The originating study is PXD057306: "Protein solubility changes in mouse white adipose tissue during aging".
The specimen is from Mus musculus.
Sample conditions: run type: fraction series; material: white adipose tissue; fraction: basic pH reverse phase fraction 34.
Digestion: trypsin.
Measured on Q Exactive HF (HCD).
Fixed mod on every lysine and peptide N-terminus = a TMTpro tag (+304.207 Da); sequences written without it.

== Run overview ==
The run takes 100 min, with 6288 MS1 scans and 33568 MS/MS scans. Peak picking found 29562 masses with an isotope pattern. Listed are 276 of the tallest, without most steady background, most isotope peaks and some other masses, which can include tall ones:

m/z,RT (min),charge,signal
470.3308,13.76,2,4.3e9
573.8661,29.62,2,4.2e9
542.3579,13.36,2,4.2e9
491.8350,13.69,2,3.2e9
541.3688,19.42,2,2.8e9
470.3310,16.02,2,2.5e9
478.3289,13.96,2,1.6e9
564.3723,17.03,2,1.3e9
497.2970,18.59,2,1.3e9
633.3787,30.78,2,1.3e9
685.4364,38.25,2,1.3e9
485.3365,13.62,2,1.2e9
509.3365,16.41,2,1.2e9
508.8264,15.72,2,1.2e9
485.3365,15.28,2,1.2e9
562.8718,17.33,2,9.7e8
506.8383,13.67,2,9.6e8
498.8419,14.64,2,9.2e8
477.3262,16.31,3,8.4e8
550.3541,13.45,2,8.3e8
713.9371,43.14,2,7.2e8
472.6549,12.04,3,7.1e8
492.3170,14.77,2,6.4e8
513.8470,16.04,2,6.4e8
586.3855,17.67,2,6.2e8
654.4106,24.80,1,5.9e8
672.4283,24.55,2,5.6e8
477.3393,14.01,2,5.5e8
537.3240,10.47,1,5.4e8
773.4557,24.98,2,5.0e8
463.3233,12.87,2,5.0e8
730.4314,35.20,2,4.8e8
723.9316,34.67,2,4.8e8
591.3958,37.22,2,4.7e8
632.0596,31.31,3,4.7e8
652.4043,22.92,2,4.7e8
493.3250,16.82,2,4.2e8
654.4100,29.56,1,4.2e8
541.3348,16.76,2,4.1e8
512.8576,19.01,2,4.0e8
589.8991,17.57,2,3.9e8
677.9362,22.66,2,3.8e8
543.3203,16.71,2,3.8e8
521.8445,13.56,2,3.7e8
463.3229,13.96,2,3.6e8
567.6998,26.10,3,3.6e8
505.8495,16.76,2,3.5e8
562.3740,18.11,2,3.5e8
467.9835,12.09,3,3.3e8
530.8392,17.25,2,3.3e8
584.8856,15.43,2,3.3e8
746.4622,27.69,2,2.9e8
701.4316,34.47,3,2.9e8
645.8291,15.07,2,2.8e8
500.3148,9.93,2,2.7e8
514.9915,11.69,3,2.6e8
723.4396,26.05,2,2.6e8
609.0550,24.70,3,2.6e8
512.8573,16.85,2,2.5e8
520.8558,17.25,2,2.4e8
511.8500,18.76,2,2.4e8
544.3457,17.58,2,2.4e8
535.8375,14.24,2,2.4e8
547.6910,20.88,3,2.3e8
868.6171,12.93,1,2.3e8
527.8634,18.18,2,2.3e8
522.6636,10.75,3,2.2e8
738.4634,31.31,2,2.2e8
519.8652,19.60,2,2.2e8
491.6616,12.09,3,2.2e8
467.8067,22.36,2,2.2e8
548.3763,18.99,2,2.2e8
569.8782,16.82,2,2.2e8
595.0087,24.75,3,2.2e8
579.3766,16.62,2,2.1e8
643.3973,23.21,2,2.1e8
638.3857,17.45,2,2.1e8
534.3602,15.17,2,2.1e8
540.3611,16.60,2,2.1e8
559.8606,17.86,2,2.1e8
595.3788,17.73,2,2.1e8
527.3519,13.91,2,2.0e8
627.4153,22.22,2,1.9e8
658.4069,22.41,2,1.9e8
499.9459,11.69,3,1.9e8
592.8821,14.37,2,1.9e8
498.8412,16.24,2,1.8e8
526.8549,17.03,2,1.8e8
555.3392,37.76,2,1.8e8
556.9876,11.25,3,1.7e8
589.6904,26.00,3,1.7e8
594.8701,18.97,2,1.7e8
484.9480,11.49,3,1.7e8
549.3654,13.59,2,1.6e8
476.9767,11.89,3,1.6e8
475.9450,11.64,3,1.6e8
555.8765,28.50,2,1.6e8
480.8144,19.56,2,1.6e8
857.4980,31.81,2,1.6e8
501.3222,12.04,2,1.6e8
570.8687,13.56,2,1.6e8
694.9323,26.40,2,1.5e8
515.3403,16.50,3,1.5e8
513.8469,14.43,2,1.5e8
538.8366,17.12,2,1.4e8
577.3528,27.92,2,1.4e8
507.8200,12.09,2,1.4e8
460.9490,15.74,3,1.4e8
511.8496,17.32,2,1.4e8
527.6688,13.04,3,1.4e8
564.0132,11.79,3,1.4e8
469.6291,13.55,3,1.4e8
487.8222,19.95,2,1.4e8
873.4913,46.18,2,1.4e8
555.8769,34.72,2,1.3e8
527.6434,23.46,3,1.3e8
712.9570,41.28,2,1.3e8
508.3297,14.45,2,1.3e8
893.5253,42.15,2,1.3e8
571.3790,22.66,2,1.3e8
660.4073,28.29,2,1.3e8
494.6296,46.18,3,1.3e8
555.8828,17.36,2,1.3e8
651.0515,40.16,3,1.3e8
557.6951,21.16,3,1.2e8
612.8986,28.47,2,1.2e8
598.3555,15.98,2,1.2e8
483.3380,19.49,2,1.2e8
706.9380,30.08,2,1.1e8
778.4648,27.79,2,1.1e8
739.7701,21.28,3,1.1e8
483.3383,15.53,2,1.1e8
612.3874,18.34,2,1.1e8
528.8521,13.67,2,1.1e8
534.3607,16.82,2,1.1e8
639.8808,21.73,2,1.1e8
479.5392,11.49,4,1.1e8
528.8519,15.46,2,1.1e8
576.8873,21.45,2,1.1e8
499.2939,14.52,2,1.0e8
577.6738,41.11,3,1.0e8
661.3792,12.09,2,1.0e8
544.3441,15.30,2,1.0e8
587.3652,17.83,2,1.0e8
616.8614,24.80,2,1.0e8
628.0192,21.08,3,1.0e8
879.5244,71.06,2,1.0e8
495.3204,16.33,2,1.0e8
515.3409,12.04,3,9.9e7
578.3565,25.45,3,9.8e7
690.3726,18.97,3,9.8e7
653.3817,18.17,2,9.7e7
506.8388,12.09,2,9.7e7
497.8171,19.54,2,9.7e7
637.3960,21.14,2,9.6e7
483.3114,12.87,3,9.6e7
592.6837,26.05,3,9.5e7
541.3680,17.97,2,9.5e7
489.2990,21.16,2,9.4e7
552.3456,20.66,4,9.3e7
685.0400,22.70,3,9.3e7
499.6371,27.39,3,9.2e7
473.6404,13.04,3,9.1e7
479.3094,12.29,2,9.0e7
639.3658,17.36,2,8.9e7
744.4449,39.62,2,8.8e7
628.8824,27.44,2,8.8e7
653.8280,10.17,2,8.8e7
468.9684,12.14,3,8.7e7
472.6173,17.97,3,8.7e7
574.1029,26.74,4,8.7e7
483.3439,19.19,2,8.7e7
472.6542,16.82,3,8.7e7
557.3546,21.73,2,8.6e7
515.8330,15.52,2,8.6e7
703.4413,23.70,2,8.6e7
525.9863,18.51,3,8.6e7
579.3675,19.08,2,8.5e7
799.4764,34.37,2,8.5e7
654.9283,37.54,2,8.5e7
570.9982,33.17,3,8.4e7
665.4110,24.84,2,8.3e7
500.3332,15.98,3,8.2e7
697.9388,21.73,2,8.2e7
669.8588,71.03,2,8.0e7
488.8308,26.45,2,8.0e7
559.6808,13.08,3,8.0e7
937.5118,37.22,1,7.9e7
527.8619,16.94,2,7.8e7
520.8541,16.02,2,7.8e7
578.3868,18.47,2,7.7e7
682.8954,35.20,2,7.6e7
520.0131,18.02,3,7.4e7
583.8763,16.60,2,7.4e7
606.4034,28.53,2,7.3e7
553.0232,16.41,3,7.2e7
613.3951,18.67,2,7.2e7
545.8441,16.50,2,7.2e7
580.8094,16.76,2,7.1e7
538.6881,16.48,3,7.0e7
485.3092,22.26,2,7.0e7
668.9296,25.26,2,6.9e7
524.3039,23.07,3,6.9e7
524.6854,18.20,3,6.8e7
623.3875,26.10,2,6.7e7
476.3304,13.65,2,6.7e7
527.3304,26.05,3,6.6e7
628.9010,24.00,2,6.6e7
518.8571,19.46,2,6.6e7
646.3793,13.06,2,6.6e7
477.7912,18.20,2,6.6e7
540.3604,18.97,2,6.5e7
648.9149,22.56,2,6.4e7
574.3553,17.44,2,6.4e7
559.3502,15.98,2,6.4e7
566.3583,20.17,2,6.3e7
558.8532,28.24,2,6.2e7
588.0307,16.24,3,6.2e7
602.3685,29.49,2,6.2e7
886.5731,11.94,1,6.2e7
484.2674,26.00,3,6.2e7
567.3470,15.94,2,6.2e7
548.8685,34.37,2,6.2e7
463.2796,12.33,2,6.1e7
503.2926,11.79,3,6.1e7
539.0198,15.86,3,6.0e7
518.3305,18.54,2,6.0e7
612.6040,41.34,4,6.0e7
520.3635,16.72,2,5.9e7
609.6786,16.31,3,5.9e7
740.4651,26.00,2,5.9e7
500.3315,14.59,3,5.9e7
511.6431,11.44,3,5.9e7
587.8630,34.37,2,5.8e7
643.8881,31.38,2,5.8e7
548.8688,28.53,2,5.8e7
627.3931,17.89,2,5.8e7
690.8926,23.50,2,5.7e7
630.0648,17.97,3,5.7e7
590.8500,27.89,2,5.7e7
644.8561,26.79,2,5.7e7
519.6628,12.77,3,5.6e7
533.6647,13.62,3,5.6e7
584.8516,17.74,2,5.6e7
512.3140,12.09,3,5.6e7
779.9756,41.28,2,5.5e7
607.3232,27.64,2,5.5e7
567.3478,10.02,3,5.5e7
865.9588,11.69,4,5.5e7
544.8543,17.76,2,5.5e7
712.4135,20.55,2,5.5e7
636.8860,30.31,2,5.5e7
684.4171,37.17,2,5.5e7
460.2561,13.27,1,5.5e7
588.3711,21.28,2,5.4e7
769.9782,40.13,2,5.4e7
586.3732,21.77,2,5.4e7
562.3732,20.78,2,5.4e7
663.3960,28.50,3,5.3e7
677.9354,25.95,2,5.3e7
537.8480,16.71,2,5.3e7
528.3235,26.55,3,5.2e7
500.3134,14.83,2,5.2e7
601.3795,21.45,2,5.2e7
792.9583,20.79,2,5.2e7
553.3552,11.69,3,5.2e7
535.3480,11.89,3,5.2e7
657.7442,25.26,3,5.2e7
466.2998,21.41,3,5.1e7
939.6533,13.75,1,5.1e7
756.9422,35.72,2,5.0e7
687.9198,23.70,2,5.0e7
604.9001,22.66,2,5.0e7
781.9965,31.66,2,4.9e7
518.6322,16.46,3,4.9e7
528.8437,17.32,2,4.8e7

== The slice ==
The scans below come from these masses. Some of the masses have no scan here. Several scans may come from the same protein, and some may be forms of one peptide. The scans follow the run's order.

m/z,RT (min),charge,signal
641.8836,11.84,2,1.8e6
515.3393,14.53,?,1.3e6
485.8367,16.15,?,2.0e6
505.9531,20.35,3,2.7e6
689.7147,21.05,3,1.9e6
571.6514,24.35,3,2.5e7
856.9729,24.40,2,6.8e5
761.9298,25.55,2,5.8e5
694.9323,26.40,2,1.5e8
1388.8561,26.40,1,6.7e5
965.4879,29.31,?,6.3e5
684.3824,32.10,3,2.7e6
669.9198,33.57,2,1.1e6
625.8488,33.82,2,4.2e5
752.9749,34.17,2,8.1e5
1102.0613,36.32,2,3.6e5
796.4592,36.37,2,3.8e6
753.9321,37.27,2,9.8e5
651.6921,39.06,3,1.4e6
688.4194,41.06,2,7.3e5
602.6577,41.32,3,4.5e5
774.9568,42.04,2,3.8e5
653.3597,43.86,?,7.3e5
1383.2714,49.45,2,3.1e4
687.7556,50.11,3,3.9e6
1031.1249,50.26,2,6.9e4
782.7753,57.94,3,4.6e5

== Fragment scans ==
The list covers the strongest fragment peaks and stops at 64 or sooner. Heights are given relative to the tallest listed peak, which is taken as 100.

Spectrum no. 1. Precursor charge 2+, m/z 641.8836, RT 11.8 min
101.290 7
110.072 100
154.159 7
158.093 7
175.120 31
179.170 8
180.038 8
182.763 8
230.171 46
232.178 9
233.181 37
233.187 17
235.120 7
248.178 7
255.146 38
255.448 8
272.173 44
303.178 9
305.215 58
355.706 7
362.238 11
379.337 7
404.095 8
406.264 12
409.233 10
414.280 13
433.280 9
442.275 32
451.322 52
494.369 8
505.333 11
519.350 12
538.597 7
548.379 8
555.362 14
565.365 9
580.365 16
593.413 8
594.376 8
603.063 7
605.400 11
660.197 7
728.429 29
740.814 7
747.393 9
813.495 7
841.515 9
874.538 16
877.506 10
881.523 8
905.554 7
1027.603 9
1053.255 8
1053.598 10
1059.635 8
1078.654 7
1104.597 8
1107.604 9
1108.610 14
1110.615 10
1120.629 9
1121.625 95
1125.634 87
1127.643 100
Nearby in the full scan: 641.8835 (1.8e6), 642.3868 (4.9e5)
Annotated peaks:
mz,ion
175.120,y1
272.173,y2
409.233,y3
877.506,y7
406.264,b1
519.350,b2
874.538,b5
158.093,y1-NH3
255.146,y2-NH3
747.393,y6-NH3
110.072,imm. H
305.215,whole tag
Leading candidate: TLLQNHPR
Match confidence: 98%
Protein: Carnitine O-acetyltransferase (Crat, P47934)

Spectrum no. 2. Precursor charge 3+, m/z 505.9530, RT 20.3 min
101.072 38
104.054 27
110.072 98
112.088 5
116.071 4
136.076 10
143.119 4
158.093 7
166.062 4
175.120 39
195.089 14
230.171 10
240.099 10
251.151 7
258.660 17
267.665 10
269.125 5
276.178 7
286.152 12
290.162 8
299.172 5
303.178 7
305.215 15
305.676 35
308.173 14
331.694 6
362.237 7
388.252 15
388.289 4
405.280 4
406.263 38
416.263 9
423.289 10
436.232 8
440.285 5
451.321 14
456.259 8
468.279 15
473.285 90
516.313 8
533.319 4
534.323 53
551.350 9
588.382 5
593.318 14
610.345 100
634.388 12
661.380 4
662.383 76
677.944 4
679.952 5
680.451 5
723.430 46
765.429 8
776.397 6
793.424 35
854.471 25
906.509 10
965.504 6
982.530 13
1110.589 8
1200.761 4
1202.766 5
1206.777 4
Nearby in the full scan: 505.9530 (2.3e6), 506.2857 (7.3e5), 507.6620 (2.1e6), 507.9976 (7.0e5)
Annotated peaks:
mz,ion
175.120,y1
303.178,y2
416.263,y3
473.285,y4
610.345,y5
305.676,y5^2+
723.430,y6
854.471,y7
982.530,y8
1110.589,y9
406.263,b1
534.323,b2
662.383,b3
793.424,b4
906.509,b5
158.093,y1-NH3
286.152,y2-NH3
456.259,y4-NH3
593.318,y5-NH3
965.504,y8-NH3
516.313,b2-H2O
776.397,b4-NH3
634.388,a3
765.429,a4
195.089,HG internal
251.151,LH internal
299.172,GLQ internal
308.173,LHG internal
436.232,HGLQ internal
101.072,imm. Q
104.054,imm. M
110.072,imm. H
112.088,imm. R-NH3
305.215,whole tag
Leading candidate: TQQMLHGLQR
Match confidence: 99%
Protein: Double-strand-break repair protein rad21 homolog (Rad21, Q61550)

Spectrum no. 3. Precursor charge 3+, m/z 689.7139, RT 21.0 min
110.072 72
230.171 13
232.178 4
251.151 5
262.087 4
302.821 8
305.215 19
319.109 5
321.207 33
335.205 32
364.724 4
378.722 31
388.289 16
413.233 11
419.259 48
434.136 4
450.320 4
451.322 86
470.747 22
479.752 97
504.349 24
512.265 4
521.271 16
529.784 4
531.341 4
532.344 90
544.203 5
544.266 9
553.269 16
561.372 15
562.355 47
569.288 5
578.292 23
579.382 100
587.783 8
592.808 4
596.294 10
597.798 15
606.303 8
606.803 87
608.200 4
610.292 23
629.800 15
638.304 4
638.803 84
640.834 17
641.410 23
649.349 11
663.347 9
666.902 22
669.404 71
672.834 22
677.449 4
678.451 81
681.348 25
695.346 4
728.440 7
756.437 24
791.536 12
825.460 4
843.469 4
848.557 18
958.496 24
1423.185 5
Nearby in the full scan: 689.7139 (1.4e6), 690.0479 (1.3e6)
Annotated peaks:
mz,ion
451.322,y1
579.382,y2
678.451,y3
791.536,y4
848.557,y5
419.259,b1
532.344,b2
669.404,b3
335.205,b3^2+
756.437,b4
378.722,b4^2+
843.469,b5
958.496,b6
479.752,b6^2+
553.269,b7^2+
610.292,b8^2+
638.803,b9^2+
695.346,b10^2+
561.372,y2-H2O
562.355,y2-NH3
825.460,b5-H2O
413.233,b5-H2O^2+
470.747,b6-H2O^2+
544.266,b7-H2O^2+
629.800,b9-H2O^2+
504.349,a2
641.410,a3
728.440,a4
251.151,LH internal
262.087,M[Oxidation]N internal
319.109,M[Oxidation]NG internal
434.136,DM[Oxidation]NG internal
110.072,imm. H
305.215,whole tag
Leading candidate: NLHSSDM[Oxidation]NGLVQK
Match confidence: 99%
Protein: Laminin subunit alpha-4 (Lama4, P97927)

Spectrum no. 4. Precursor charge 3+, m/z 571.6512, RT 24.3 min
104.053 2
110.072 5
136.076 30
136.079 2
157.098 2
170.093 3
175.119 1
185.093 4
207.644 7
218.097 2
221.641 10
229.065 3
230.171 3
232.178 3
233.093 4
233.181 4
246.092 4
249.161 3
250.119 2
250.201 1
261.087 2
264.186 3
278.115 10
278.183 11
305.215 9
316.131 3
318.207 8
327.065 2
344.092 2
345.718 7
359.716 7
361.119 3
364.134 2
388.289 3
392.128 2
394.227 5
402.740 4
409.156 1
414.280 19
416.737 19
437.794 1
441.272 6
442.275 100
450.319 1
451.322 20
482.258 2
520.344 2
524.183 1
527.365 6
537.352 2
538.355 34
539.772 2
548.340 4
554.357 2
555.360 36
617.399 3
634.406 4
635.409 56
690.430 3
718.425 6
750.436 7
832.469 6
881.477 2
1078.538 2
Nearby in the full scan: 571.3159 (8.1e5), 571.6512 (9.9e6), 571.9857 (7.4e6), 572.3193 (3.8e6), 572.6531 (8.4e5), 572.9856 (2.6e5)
Annotated peaks:
mz,ion
451.322,y1
538.355,y2
635.409,y3
318.207,y3^2+
750.436,y4
881.477,y5
442.275,b1
221.641,b1^2+
555.360,b2
278.183,b2^2+
718.425,b3
359.716,b3^2+
832.469,b4
416.737,b4^2+
482.258,b5^2+
1078.538,b6
539.772,b6^2+
520.344,y2-H2O
617.399,y3-H2O
537.352,b2-H2O
414.280,a1
527.365,a2
690.430,a3
157.098,PS-CO internal
185.093,PS internal
218.097,NM-CO internal
246.092,NM internal
250.119,YN-CO internal
278.115,YN internal
361.119,NMD internal
409.156,YNM internal
524.183,YNMD internal
104.053,imm. M
110.072,imm. H
136.076,imm. Y
305.215,whole tag
Leading candidate: HIYNMDPSK
Match confidence: 99%
Protein: Laminin subunit alpha-4 (Lama4, P97927)

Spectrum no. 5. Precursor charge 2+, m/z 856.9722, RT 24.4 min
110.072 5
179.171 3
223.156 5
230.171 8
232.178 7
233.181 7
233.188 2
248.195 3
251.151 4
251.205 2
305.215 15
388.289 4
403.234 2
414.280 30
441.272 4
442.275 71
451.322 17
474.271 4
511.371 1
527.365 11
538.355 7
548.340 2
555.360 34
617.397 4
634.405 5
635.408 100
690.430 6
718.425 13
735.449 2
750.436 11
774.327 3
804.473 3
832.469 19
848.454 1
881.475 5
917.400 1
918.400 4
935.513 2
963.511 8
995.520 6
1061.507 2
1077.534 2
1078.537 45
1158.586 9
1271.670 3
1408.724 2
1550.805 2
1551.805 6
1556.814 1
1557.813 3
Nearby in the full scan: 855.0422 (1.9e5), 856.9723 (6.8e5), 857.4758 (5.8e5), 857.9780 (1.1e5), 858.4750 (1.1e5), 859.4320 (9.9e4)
The same neutral mass as scan 4, in a different charge state and at about the same time. Recurring here: scan 4's b3, b4, b6, y1, y2, y3, y4 and y5.
Annotated peaks:
mz,ion
451.322,y1
538.355,y2
635.408,y3
750.436,y4
881.475,y5
995.520,y6
1158.586,y7
1271.670,y8
442.275,b1
555.360,b2
718.425,b3
832.469,b4
963.511,b5
1078.537,b6
617.397,y3-H2O
1061.507,b6-NH3
414.280,a1
527.365,a2
690.430,a3
804.473,a4
935.513,a5
848.454,parent-NH3^2+
110.072,imm. H
305.215,whole tag
Leading candidate: HIYNMDPSK
Match confidence: 99%
Protein: Laminin subunit alpha-4 (Lama4, P97927)

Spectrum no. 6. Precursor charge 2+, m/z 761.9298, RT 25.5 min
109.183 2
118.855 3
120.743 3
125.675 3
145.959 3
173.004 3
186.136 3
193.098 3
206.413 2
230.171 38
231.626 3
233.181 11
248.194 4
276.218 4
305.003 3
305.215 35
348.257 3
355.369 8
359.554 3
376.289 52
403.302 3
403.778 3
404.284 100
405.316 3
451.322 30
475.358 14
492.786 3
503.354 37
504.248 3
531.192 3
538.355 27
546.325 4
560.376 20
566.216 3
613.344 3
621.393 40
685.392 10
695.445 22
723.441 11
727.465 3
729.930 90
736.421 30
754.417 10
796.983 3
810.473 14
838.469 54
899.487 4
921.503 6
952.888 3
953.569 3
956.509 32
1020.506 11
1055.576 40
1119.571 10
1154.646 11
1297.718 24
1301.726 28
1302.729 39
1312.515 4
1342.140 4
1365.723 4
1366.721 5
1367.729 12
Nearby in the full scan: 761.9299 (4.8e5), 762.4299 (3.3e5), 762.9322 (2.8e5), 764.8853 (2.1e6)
Annotated peaks:
mz,ion
451.322,y1
538.355,y2
685.392,y3
1020.506,y6
1119.571,y7
404.284,b1
503.354,b2
560.376,b3
723.441,b4
838.469,b5
621.393,y3-CH4SO
736.421,y4-CH4SO
899.487,y5-CH4SO
956.509,y6-CH4SO
1055.576,y7-CH4SO
921.503,b6-CH4SO
376.289,a1
475.358,a2
695.445,a4
810.473,a5
729.930,parent-CH4SO^2+
305.215,whole tag
Leading candidate: VVGYDM[Oxidation]SK
Match confidence: 99%
Protein: Sterol carrier protein 2 (Scp2, P32020)

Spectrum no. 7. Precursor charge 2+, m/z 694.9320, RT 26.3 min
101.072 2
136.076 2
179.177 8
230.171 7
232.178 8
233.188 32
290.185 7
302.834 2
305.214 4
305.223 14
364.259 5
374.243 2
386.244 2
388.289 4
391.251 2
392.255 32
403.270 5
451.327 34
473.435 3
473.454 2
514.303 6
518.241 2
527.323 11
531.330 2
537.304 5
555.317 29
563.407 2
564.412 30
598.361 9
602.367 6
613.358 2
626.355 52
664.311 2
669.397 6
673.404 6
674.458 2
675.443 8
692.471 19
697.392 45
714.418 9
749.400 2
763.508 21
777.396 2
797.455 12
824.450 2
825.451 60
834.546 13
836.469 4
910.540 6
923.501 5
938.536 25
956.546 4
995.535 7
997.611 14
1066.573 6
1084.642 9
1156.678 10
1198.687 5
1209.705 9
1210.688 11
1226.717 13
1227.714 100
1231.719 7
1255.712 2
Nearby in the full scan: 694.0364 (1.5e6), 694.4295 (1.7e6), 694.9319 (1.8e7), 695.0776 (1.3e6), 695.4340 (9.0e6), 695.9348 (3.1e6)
Annotated peaks:
mz,ion
451.327,y1
564.412,y2
692.471,y3
763.508,y4
834.546,y5
997.611,y6
392.255,b1
555.317,b2
626.355,b3
697.392,b4
825.451,b5
938.536,b6
674.458,y3-H2O
675.443,y3-NH3
537.304,b2-H2O
364.259,a1
527.323,a2
598.361,a3
669.397,a4
797.455,a5
910.540,a6
101.072,imm. Q
136.076,imm. Y
Leading candidate: SYAAQLK
Match confidence: 90%
Protein: Seminal vesicle secretory protein 3A (Svs3a, F2Z472)

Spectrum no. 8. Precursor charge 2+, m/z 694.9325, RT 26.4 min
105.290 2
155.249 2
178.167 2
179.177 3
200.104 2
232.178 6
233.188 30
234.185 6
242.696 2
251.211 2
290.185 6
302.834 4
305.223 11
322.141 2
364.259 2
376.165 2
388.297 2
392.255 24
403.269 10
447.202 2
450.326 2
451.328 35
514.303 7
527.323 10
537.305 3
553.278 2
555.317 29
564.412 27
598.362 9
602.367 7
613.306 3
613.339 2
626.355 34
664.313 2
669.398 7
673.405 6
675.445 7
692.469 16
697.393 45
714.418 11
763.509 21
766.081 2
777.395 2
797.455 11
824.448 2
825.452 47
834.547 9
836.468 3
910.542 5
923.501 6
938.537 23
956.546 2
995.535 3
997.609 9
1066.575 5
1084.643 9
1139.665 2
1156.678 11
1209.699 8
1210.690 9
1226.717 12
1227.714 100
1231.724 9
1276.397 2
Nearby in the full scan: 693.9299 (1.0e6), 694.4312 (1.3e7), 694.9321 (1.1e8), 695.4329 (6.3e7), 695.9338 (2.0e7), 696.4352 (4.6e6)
The same precursor as scan 7 and at about the same time. Recurring here: scan 7's b5, b6, y1, y2, y3, y4, y5 and y6.
Annotated peaks:
mz,ion
451.328,y1
564.412,y2
692.469,y3
763.509,y4
834.547,y5
997.609,y6
392.255,b1
555.317,b2
626.355,b3
697.393,b4
825.452,b5
938.537,b6
675.445,y3-NH3
537.305,b2-H2O
364.259,a1
527.323,a2
598.362,a3
669.398,a4
797.455,a5
910.542,a6
200.104,AQ internal
Leading candidate: SYAAQLK
Match confidence: 90%
Protein: Seminal vesicle secretory protein 3A (Svs3a, F2Z472)

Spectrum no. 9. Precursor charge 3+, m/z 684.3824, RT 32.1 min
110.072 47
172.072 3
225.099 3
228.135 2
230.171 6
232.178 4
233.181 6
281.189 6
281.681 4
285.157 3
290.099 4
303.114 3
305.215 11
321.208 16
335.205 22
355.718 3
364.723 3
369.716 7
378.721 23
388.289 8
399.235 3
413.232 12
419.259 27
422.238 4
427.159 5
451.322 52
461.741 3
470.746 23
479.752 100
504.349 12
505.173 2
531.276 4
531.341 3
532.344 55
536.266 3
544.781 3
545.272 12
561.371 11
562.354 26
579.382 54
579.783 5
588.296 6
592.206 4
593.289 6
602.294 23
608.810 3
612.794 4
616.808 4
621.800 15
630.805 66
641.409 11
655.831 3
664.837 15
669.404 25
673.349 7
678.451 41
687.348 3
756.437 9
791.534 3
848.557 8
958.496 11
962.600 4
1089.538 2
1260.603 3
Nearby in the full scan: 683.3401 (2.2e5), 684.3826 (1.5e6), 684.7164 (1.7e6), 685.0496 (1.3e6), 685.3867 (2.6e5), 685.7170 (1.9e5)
Compared with scan 3, this peptide measures about 15.99 Da lighter. Shared peaks include scan 3's b4^2+, b6, b6^2+, y1, y2, y3, y4 and y5. Moved by the same mass, divided by the ion's charge: that scan's b7^2+ to 545.272, b8^2+ to 602.294, b9^2+ to 630.805, b10^2+ to 687.348.
Annotated peaks:
mz,ion
451.322,y1
579.382,y2
678.451,y3
791.534,y4
848.557,y5
962.600,y6
419.259,b1
532.344,b2
669.404,b3
335.205,b3^2+
756.437,b4
378.721,b4^2+
422.238,b5^2+
958.496,b6
479.752,b6^2+
1089.538,b7
545.272,b7^2+
602.294,b8^2+
1260.603,b9
630.805,b9^2+
687.348,b10^2+
561.371,y2-H2O
562.354,y2-NH3
281.681,y2-NH3^2+
369.716,b4-H2O^2+
413.232,b5-H2O^2+
470.746,b6-H2O^2+
536.266,b7-H2O^2+
593.289,b8-H2O^2+
621.800,b9-H2O^2+
504.349,a2
641.409,a3
172.072,NG internal
225.099,HS internal
228.135,VQ internal
285.157,NGL internal
290.099,SSD internal
303.114,MNG internal
427.159,HSSD internal
110.072,imm. H
305.215,whole tag
Leading candidate: NLHSSDMNGLVQK
Match confidence: 99%
Protein: Laminin subunit alpha-4 (Lama4, P97927)

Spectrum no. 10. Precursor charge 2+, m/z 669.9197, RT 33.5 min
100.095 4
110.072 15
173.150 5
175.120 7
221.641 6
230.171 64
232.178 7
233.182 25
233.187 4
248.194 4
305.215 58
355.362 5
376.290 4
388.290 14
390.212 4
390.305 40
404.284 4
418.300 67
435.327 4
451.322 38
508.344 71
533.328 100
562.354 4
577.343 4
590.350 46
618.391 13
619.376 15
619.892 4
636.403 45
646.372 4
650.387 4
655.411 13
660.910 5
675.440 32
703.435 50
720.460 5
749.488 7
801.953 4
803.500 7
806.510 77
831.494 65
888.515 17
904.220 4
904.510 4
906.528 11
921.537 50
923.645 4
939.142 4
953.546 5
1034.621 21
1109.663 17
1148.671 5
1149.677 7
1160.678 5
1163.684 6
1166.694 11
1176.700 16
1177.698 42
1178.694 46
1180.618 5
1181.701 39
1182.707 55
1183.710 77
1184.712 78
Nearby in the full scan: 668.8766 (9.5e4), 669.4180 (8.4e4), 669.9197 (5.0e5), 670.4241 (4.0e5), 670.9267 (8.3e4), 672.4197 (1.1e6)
Annotated peaks:
mz,ion
451.322,y1
508.344,y2
636.403,y3
749.488,y4
806.510,y5
921.537,y6
418.300,b1
533.328,b2
590.350,b3
703.435,b4
831.494,b5
888.515,b6
618.391,y3-H2O
619.376,y3-NH3
904.510,y6-NH3
390.305,a1
562.354,a3
675.440,a4
803.500,a5
660.910,parent-H2O^2+
305.215,whole tag
Leading candidate: LDGLQGK
Match confidence: 99%
Protein: Trafficking protein particle complex subunit 12 (Trappc12, Q8K2L8)

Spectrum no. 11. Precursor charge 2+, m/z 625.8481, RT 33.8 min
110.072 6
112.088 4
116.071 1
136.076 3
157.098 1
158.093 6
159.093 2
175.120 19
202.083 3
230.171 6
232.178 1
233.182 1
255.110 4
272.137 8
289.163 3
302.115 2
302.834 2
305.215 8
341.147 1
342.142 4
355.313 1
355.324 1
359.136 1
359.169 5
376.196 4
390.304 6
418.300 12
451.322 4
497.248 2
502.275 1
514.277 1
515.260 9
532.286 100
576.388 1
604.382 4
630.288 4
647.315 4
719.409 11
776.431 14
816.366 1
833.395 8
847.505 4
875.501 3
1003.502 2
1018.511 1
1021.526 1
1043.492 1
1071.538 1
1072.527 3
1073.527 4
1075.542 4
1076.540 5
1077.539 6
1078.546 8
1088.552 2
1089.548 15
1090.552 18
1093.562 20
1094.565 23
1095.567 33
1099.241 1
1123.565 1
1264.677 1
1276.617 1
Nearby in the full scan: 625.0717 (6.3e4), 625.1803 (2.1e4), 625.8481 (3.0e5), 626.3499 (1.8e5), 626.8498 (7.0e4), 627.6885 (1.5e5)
Annotated peaks:
mz,ion
175.120,y1
289.163,y2
376.196,y3
532.286,y5
647.315,y6
833.395,y7
418.300,b1
604.382,b2
719.409,b3
776.431,b4
875.501,b5
158.093,y1-NH3
272.137,y2-NH3
359.169,y3-NH3
514.277,y5-H2O
515.260,y5-NH3
630.288,y6-NH3
816.366,y7-NH3
390.304,a1
576.388,a2
847.505,a5
157.098,GV internal
202.083,SN internal
302.115,WD internal
359.136,WDG internal
112.088,imm. R-NH3
159.093,imm. W
305.215,whole tag
Leading candidate: LWDGVSNR
Match confidence: 99%
Protein: Cleavage stimulation factor subunit 1 (Cstf1, Q99LC2)

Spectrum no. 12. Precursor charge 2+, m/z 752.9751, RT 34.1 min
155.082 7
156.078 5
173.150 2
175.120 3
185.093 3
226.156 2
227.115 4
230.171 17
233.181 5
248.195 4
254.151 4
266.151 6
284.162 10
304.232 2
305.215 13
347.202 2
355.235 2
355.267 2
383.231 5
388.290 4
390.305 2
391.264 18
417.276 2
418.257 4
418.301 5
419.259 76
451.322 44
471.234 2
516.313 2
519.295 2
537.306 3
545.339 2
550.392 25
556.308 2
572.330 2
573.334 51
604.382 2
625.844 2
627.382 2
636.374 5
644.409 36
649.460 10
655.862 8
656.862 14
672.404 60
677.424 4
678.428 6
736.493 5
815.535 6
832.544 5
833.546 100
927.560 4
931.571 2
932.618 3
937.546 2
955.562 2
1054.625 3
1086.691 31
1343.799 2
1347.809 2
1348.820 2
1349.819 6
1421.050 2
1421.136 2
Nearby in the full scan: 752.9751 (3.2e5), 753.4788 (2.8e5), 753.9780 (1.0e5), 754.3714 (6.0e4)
Annotated peaks:
mz,ion
451.322,y1
550.392,y2
649.460,y3
736.493,y4
833.546,y5
417.276,y5^2+
932.618,y6
1086.691,y8
419.259,b1
516.313,b2
573.334,b3
672.404,b4
955.562,b7
1054.625,b8
815.535,y5-H2O
556.308,b3-NH3
937.546,b7-H2O
391.264,a1
545.339,a3
644.409,a4
927.560,a7
155.082,PG internal
185.093,PS internal
254.151,PGV internal
266.151,VPS-H2O internal
284.162,VPS internal
383.231,VPSV internal
537.306,PGVPSV internal
305.215,whole tag
Leading candidate: NPGVPSVVK
Match confidence: 99%
Protein: Regulatory-associated protein of mTOR (Rptor, Q8K4Q0)

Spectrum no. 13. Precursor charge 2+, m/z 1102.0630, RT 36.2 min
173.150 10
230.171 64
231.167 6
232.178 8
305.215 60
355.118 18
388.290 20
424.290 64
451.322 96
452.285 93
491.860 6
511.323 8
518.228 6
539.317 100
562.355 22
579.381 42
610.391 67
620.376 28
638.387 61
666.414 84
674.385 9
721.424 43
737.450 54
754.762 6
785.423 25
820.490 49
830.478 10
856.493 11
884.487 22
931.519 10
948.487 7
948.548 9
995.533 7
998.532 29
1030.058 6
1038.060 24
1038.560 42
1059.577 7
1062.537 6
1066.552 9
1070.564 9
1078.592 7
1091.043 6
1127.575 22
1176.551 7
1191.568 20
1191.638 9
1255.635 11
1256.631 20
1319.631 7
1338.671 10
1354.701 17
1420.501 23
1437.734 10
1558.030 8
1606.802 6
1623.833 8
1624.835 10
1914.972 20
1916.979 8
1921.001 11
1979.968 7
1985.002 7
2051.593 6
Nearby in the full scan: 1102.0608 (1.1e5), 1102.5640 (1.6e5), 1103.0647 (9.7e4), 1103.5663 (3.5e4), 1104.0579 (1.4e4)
Annotated peaks:
mz,ion
451.322,y1
579.381,y2
666.414,y3
737.450,y4
884.487,y5
1255.635,y8
452.285,b1
539.317,b2
638.387,b3
785.423,b4
948.487,b5
1062.537,b6
1191.568,b7
1319.631,b8
562.355,y2-NH3
820.490,y5-CH4SO
948.548,y6-CH4SO
1191.638,y8-CH4SO
1354.701,y9-CH4SO
620.376,b3-H2O
721.424,b4-CH4SO
998.532,b6-CH4SO
1127.575,b7-CH4SO
424.290,a1
511.323,a2
610.391,a3
305.215,whole tag
Leading candidate: FSVM[Oxidation]YNEQM[Oxidation]ASQK
Match confidence: 99%
Protein: UbiE1 (Tmt1a, Q1XG79)

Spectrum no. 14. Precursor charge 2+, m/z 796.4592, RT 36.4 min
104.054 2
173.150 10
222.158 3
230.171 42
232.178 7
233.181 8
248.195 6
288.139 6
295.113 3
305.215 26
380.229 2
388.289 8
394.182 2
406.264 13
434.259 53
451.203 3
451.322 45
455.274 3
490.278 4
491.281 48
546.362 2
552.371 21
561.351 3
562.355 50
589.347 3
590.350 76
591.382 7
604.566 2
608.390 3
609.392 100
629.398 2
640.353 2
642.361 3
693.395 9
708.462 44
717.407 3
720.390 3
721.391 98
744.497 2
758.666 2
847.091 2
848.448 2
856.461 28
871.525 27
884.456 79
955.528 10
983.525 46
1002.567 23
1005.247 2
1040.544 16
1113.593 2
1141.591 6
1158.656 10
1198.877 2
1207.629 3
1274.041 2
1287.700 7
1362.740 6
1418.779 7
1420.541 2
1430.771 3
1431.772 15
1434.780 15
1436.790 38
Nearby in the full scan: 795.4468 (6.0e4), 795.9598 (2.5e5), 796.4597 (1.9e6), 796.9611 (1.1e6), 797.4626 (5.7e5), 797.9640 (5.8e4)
Annotated peaks:
mz,ion
451.322,y1
552.371,y2
609.392,y3
708.462,y4
871.525,y5
1002.567,y6
1158.656,y8
434.259,b1
491.281,b2
590.350,b3
721.391,b4
884.456,b5
983.525,b6
1040.544,b7
1141.591,b8
591.382,y3-H2O
406.264,a1
562.355,a3
693.395,a4
856.461,a5
955.528,a6
1113.593,a8
288.139,GVM internal
295.113,MY internal
394.182,VMY internal
451.203,GVMY internal
104.054,imm. M
305.215,whole tag
Leading candidate: EGVMYVGTK
Match confidence: 99%
Protein: Gamma-synuclein (Sncg, Q9Z0F7)

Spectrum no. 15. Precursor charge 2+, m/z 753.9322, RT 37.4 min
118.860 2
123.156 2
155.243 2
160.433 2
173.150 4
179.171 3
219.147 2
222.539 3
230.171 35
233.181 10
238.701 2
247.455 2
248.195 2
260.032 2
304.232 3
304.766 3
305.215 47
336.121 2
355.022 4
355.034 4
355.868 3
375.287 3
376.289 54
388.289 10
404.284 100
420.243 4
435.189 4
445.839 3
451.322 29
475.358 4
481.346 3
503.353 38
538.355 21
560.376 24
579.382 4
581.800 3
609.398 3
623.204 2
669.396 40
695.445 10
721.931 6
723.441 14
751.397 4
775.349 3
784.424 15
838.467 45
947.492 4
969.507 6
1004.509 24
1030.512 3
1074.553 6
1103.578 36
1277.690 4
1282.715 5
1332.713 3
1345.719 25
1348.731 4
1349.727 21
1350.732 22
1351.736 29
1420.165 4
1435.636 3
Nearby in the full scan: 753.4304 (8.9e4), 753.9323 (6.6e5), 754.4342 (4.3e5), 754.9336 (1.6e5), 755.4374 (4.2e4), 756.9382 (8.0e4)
Against scan 6, this peptide measures about 16.00 Da lighter. Recurring here: scan 6's b1, b2, b3, b4, b5, y1 and y2. Shifted by that mass: that scan's y3 to 669.396, y6 to 1004.509, y7 to 1103.578.
Annotated peaks:
mz,ion
451.322,y1
538.355,y2
669.396,y3
784.424,y4
947.492,y5
1004.509,y6
1103.578,y7
404.284,b1
503.353,b2
560.376,b3
723.441,b4
838.467,b5
969.507,b6
376.289,a1
475.358,a2
695.445,a4
336.121,GYD internal
435.189,VGYD internal
305.215,whole tag
Leading candidate: VVGYDMSK
Match confidence: 99%
Protein: Sterol carrier protein 2 (Scp2, P32020)

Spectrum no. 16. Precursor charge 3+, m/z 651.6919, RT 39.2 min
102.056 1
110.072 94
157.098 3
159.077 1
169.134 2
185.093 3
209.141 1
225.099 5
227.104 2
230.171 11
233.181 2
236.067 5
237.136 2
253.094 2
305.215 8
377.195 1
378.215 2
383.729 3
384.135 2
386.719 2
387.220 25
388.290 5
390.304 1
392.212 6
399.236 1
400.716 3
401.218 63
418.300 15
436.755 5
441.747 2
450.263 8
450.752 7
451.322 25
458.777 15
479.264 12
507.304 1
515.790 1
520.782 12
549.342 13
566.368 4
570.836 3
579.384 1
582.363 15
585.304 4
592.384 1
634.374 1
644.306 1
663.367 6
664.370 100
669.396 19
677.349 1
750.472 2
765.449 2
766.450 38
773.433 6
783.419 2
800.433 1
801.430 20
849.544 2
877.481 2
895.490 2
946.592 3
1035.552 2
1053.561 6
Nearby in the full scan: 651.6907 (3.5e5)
Annotated peaks:
mz,ion
451.322,y1
582.363,y2
669.396,y3
766.450,y4
383.729,y4^2+
895.490,y5
1053.561,y7
418.300,b1
549.342,b2
664.370,b3
801.430,b4
401.218,b4^2+
450.752,b5^2+
479.264,b6^2+
877.481,y5-H2O
1035.552,y7-H2O
783.419,b4-H2O
392.212,b4-H2O^2+
441.747,b5-H2O^2+
520.782,b7-H2O^2+
585.304,b8-H2O^2+
677.349,b10-H2O^2+
390.304,a1
773.433,a4
157.098,VG internal
159.077,GT internal
185.093,PS internal
209.141,HV-CO internal
225.099,DH-CO internal
227.104,EP internal
237.136,HV internal
253.094,DH internal
384.135,MDH internal
102.056,imm. E
110.072,imm. H
305.215,whole tag
Leading candidate: LMDHVGTEPSMK
Match confidence: 99%
Protein: Dolichyl-diphosphooligosaccharide--protein glycosyltransferase subunit 2 (Rpn2, Q9DBG6)

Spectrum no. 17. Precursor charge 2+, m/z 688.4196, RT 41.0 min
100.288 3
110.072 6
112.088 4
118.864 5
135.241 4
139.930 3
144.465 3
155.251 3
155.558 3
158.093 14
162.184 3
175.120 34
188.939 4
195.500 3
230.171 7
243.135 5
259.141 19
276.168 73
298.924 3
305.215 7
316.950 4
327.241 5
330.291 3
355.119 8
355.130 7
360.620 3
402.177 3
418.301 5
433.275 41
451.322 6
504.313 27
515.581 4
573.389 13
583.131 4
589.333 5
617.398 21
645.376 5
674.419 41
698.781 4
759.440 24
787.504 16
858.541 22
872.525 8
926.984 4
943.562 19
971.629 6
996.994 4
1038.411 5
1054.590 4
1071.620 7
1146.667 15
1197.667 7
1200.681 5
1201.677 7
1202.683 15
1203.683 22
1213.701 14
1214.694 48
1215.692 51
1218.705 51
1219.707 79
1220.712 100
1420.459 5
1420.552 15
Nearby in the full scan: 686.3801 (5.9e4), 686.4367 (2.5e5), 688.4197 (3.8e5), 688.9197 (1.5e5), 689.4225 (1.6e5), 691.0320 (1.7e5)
Annotated peaks:
mz,ion
175.120,y1
276.168,y2
589.333,y5
759.440,y7
872.525,y8
943.562,y9
433.275,b1
504.313,b2
617.398,b3
674.419,b4
787.504,b5
858.541,b6
971.629,b7
158.093,y1-NH3
259.141,y2-NH3
112.088,imm. R-NH3
305.215,whole tag
Leading candidate: QAIGIALETR
Match confidence: 99%
Protein: 26S proteasome non-ATPase regulatory subunit 1 (Psmd1, Q3TXS7)

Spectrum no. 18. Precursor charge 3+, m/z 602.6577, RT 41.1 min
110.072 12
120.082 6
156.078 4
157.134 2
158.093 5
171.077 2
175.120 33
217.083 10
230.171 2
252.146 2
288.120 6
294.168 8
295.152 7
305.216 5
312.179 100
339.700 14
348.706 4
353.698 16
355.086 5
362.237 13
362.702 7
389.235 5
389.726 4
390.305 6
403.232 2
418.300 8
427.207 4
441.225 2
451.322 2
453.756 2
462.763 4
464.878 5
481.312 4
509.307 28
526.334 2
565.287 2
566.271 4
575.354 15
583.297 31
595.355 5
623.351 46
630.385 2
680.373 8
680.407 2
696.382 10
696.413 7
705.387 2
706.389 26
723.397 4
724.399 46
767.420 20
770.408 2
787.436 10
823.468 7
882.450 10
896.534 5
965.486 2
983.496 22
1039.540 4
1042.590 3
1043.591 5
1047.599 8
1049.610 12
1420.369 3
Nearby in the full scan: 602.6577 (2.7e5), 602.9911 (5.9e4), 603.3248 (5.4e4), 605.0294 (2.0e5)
Annotated peaks:
mz,ion
175.120,y1
312.179,y2
427.207,y3
583.297,y5
696.382,y6
767.420,y7
882.450,y8
983.496,y9
362.237,b1
509.307,b2
623.351,b3
724.399,b4
823.468,b5
1039.540,b7
158.093,y1-NH3
294.168,y2-H2O
295.152,y2-NH3
565.287,y5-H2O
566.271,y5-NH3
965.486,y9-H2O
706.389,b4-H2O
481.312,a2
595.355,a3
217.083,TD internal
288.120,TDA internal
110.072,imm. H
120.082,imm. F
305.216,whole tag
Leading candidate: GFNTVTDAIGVDHR
Match confidence: 99%
Protein: Dihydroorotate dehydrogenase (quinone), mitochondrial (Dhodh, O35435)

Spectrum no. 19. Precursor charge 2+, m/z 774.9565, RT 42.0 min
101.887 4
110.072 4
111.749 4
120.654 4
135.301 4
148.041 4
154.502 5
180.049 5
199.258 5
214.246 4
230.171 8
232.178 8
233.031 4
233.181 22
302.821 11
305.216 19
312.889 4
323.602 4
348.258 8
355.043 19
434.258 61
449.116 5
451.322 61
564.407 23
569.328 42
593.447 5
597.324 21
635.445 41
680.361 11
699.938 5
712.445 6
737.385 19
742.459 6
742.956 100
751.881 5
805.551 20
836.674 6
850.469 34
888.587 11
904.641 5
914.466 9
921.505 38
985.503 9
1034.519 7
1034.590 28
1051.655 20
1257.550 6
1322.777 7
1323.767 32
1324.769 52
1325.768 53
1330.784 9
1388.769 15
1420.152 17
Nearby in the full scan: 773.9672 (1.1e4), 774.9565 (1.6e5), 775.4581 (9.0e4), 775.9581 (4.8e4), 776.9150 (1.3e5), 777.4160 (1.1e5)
Annotated peaks:
mz,ion
451.322,y1
564.407,y2
635.445,y3
805.551,y5
434.258,b1
597.324,b2
914.466,b5
985.503,b6
888.587,y6-CH4SO
1051.655,y7-CH4SO
680.361,b3-CH4SO
737.385,b4-CH4SO
850.469,b5-CH4SO
921.505,b6-CH4SO
1034.590,b7-CH4SO
569.328,a2
742.956,parent-CH4SO^2+
305.216,whole tag
Leading candidate: EYM[Oxidation]GLAIK
Match confidence: 99%
Protein: Laminin subunit alpha-4 (Lama4, P97927)

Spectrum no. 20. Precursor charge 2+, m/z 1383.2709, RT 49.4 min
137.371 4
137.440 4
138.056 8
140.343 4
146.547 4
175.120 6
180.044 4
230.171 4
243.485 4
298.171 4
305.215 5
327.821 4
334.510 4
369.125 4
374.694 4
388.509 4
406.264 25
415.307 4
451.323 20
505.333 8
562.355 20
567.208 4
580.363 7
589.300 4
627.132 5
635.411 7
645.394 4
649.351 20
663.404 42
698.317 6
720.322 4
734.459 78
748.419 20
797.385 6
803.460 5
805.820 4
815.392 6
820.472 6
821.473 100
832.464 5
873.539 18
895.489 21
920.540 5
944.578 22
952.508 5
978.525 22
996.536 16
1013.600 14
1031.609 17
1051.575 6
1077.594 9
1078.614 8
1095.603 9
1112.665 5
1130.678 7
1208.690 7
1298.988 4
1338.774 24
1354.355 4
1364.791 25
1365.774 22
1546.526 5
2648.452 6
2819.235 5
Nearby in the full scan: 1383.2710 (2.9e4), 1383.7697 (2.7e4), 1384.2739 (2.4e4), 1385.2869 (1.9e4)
Annotated peaks:
mz,ion
451.323,y1
580.363,y2
821.473,y5
920.540,y6
1078.614,y8
406.264,b1
505.333,b2
562.355,b3
663.404,b4
873.539,b6
944.578,b7
1031.609,b8
1130.678,b9
803.460,y5-H2O
645.394,b4-H2O
1013.600,b8-H2O
1112.665,b9-H2O
635.411,a4
305.215,whole tag
Leading candidate: TVGTPIASVPGSTNTGTVPGSEK
Match confidence: 99%
Protein: 26S proteasome non-ATPase regulatory subunit 1 (Psmd1, Q3TXS7)

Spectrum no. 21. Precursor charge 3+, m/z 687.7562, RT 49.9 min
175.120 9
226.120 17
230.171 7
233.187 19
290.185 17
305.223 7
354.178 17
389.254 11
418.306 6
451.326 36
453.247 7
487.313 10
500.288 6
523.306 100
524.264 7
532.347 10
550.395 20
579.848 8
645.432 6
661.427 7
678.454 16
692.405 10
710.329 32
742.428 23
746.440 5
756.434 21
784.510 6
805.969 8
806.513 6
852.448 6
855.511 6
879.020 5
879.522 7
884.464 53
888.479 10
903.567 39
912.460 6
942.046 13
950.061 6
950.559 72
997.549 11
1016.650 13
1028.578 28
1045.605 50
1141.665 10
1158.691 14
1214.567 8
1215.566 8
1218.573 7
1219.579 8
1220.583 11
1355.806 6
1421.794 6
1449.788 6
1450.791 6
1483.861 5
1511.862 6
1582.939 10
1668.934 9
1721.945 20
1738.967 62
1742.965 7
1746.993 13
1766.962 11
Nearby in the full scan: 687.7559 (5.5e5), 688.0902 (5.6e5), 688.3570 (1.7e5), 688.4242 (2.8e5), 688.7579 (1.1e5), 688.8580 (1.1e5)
Annotated peaks:
mz,ion
451.326,y1
550.395,y2
678.454,y3
806.513,y4
903.567,y5
1016.650,y6
418.306,b1
532.347,b2
645.432,b3
1045.605,b6
523.306,b6^2+
1158.691,b7
579.848,b7^2+
692.405,b9^2+
1511.862,b10
756.434,b10^2+
805.969,b11^2+
661.427,y3-NH3
784.510,b4-NH3
1028.578,b6-NH3
1141.665,b7-NH3
1483.861,a10
226.120,PQ internal
354.178,PQQ internal
453.247,PQQV internal
Leading candidate: LNLREDIPQQVK
Match confidence: 99%
Protein: Seminal vesicle secretory protein 3A (Svs3a, F2Z472)

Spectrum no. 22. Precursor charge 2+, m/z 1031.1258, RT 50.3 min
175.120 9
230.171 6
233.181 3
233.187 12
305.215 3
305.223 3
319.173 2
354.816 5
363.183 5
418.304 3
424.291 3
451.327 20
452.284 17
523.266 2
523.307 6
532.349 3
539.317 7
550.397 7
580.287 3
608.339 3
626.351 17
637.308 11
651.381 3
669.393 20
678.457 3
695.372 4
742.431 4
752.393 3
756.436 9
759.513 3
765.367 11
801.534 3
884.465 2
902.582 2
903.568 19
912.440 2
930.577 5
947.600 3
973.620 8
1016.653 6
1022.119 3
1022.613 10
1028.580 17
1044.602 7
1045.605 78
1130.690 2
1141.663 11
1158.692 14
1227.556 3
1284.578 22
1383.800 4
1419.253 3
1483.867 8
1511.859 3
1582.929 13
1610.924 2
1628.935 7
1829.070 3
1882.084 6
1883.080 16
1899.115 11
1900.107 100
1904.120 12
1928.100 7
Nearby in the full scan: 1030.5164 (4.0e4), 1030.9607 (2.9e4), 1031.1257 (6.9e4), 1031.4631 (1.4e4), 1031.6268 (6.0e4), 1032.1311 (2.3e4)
The same neutral mass as scan 21, at another charge and at about the same time. Shared peaks include that scan's b7, b10, b10^2+, y1, y2, y3, y5 and y6.
Annotated peaks:
mz,ion
451.327,y1
550.397,y2
678.457,y3
903.568,y5
1016.653,y6
418.304,b1
532.349,b2
801.534,b4
930.577,b5
1045.605,b6
523.307,b6^2+
1158.692,b7
1383.800,b9
1511.859,b10
756.436,b10^2+
1610.924,b11
1028.580,b6-NH3
1141.663,b7-NH3
902.582,a5
1130.690,a7
1483.867,a10
1582.929,a11
1022.119,parent-H2O^2+
1022.613,parent-NH3^2+
305.215,whole tag
Leading candidate: LNLREDIPQQVK
Match confidence: 99%
Protein: Seminal vesicle secretory protein 3A (Svs3a, F2Z472)

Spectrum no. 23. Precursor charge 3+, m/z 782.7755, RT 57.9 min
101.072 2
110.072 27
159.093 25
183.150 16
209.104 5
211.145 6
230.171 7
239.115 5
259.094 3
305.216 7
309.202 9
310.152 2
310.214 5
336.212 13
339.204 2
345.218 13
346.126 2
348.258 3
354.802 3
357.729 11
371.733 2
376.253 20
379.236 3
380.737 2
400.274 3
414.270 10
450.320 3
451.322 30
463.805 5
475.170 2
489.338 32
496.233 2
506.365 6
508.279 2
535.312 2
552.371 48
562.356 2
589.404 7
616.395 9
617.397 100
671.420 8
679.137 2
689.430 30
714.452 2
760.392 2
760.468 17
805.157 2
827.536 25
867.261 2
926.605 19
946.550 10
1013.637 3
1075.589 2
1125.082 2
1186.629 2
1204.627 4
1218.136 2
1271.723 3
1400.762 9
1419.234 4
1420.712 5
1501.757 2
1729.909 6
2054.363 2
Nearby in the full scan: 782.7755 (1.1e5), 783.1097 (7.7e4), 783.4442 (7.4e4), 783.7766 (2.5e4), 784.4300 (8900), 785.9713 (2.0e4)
Annotated peaks:
mz,ion
451.322,y1
552.371,y2
689.430,y3
345.218,y3^2+
760.468,y4
380.737,y4^2+
946.550,y5
1075.589,y6
1204.627,y7
1420.712,y9
760.392,y10^2+
1729.909,y12
376.253,b1
489.338,b2
617.397,b3
714.452,b4
827.536,b5
926.605,b6
1013.637,b7
1271.723,b9
1400.762,b10
671.420,y3-H2O
336.212,y3-H2O^2+
371.733,y4-H2O^2+
1186.629,y7-H2O
1501.757,y10-H2O
348.258,a1
589.404,a3
183.150,PI-CO internal
209.104,AH internal
211.145,PI internal
239.115,HT internal
259.094,EE internal
310.152,AHT internal
310.214,PIV internal
339.204,LQP internal
346.126,SEE internal
475.170,SEEE internal
496.233,WAHT internal
101.072,imm. Q
110.072,imm. H
159.093,imm. W
305.216,whole tag
Leading candidate: ALQPIVSEEEWAHTK
Match confidence: 99%
Protein: Carnitine O-acetyltransferase (Crat, P47934)

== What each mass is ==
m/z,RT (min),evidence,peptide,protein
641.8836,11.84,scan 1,TLLQNHPR,Crat
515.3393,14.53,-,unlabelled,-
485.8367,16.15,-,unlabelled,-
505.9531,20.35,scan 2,TQQMLHGLQR,Rad21
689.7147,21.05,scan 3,NLHSSDM[Oxidation]NGLVQK,Lama4
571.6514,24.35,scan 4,HIYNMDPSK,Lama4
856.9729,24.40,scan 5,HIYNMDPSK,Lama4
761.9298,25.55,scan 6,VVGYDM[Oxidation]SK,Scp2
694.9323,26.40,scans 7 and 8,SYAAQLK,Svs3a
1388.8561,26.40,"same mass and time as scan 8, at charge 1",SYAAQLK,Svs3a
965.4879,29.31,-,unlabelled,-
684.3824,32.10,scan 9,NLHSSDMNGLVQK,Lama4
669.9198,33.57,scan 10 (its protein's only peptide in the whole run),LDGLQGK,Trappc12 (rests on one peptide)
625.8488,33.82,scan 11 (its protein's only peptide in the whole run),LWDGVSNR,Cstf1 (rests on one peptide)
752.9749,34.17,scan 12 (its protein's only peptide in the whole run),NPGVPSVVK,Rptor (rests on one peptide)
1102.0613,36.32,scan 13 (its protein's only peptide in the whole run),FSVM[Oxidation]YNEQM[Oxidation]ASQK,Tmt1a (rests on one peptide)
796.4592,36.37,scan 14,EGVMYVGTK,Sncg
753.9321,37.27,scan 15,VVGYDMSK,Scp2
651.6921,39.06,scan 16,LMDHVGTEPSMK,Rpn2
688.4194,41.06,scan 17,QAIGIALETR,Psmd1
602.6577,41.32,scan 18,GFNTVTDAIGVDHR,Dhodh
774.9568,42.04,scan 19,EYM[Oxidation]GLAIK,Lama4
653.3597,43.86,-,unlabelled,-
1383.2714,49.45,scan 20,TVGTPIASVPGSTNTGTVPGSEK,Psmd1
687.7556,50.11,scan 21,LNLREDIPQQVK,Svs3a
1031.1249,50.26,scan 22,LNLREDIPQQVK,Svs3a
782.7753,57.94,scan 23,ALQPIVSEEEWAHTK,Crat

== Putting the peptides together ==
- Scans 1 and 23: 2 peptides of Carnitine O-acetyltransferase (Crat, P47934). These scans cover residues 53-67 and 616-623 of its 626 residues.
- Scans 3, 4, 5, 9 and 19: 3 peptides of Laminin subunit alpha-4 (Lama4, P97927). These scans cover residues 600-612, 888-895 and 1018-1026 of its 1816 residues.
- Scans 7, 8, 21 and 22: 2 peptides of Seminal vesicle secretory protein 3A (Svs3a, F2Z472). These scans cover residues 125-131 and 163-174 of its 265 residues.
- Scans 17 and 20: 2 peptides of 26S proteasome non-ATPase regulatory subunit 1 (Psmd1, Q3TXS7). These scans cover residues 149-158 and 270-292 of its 953 residues.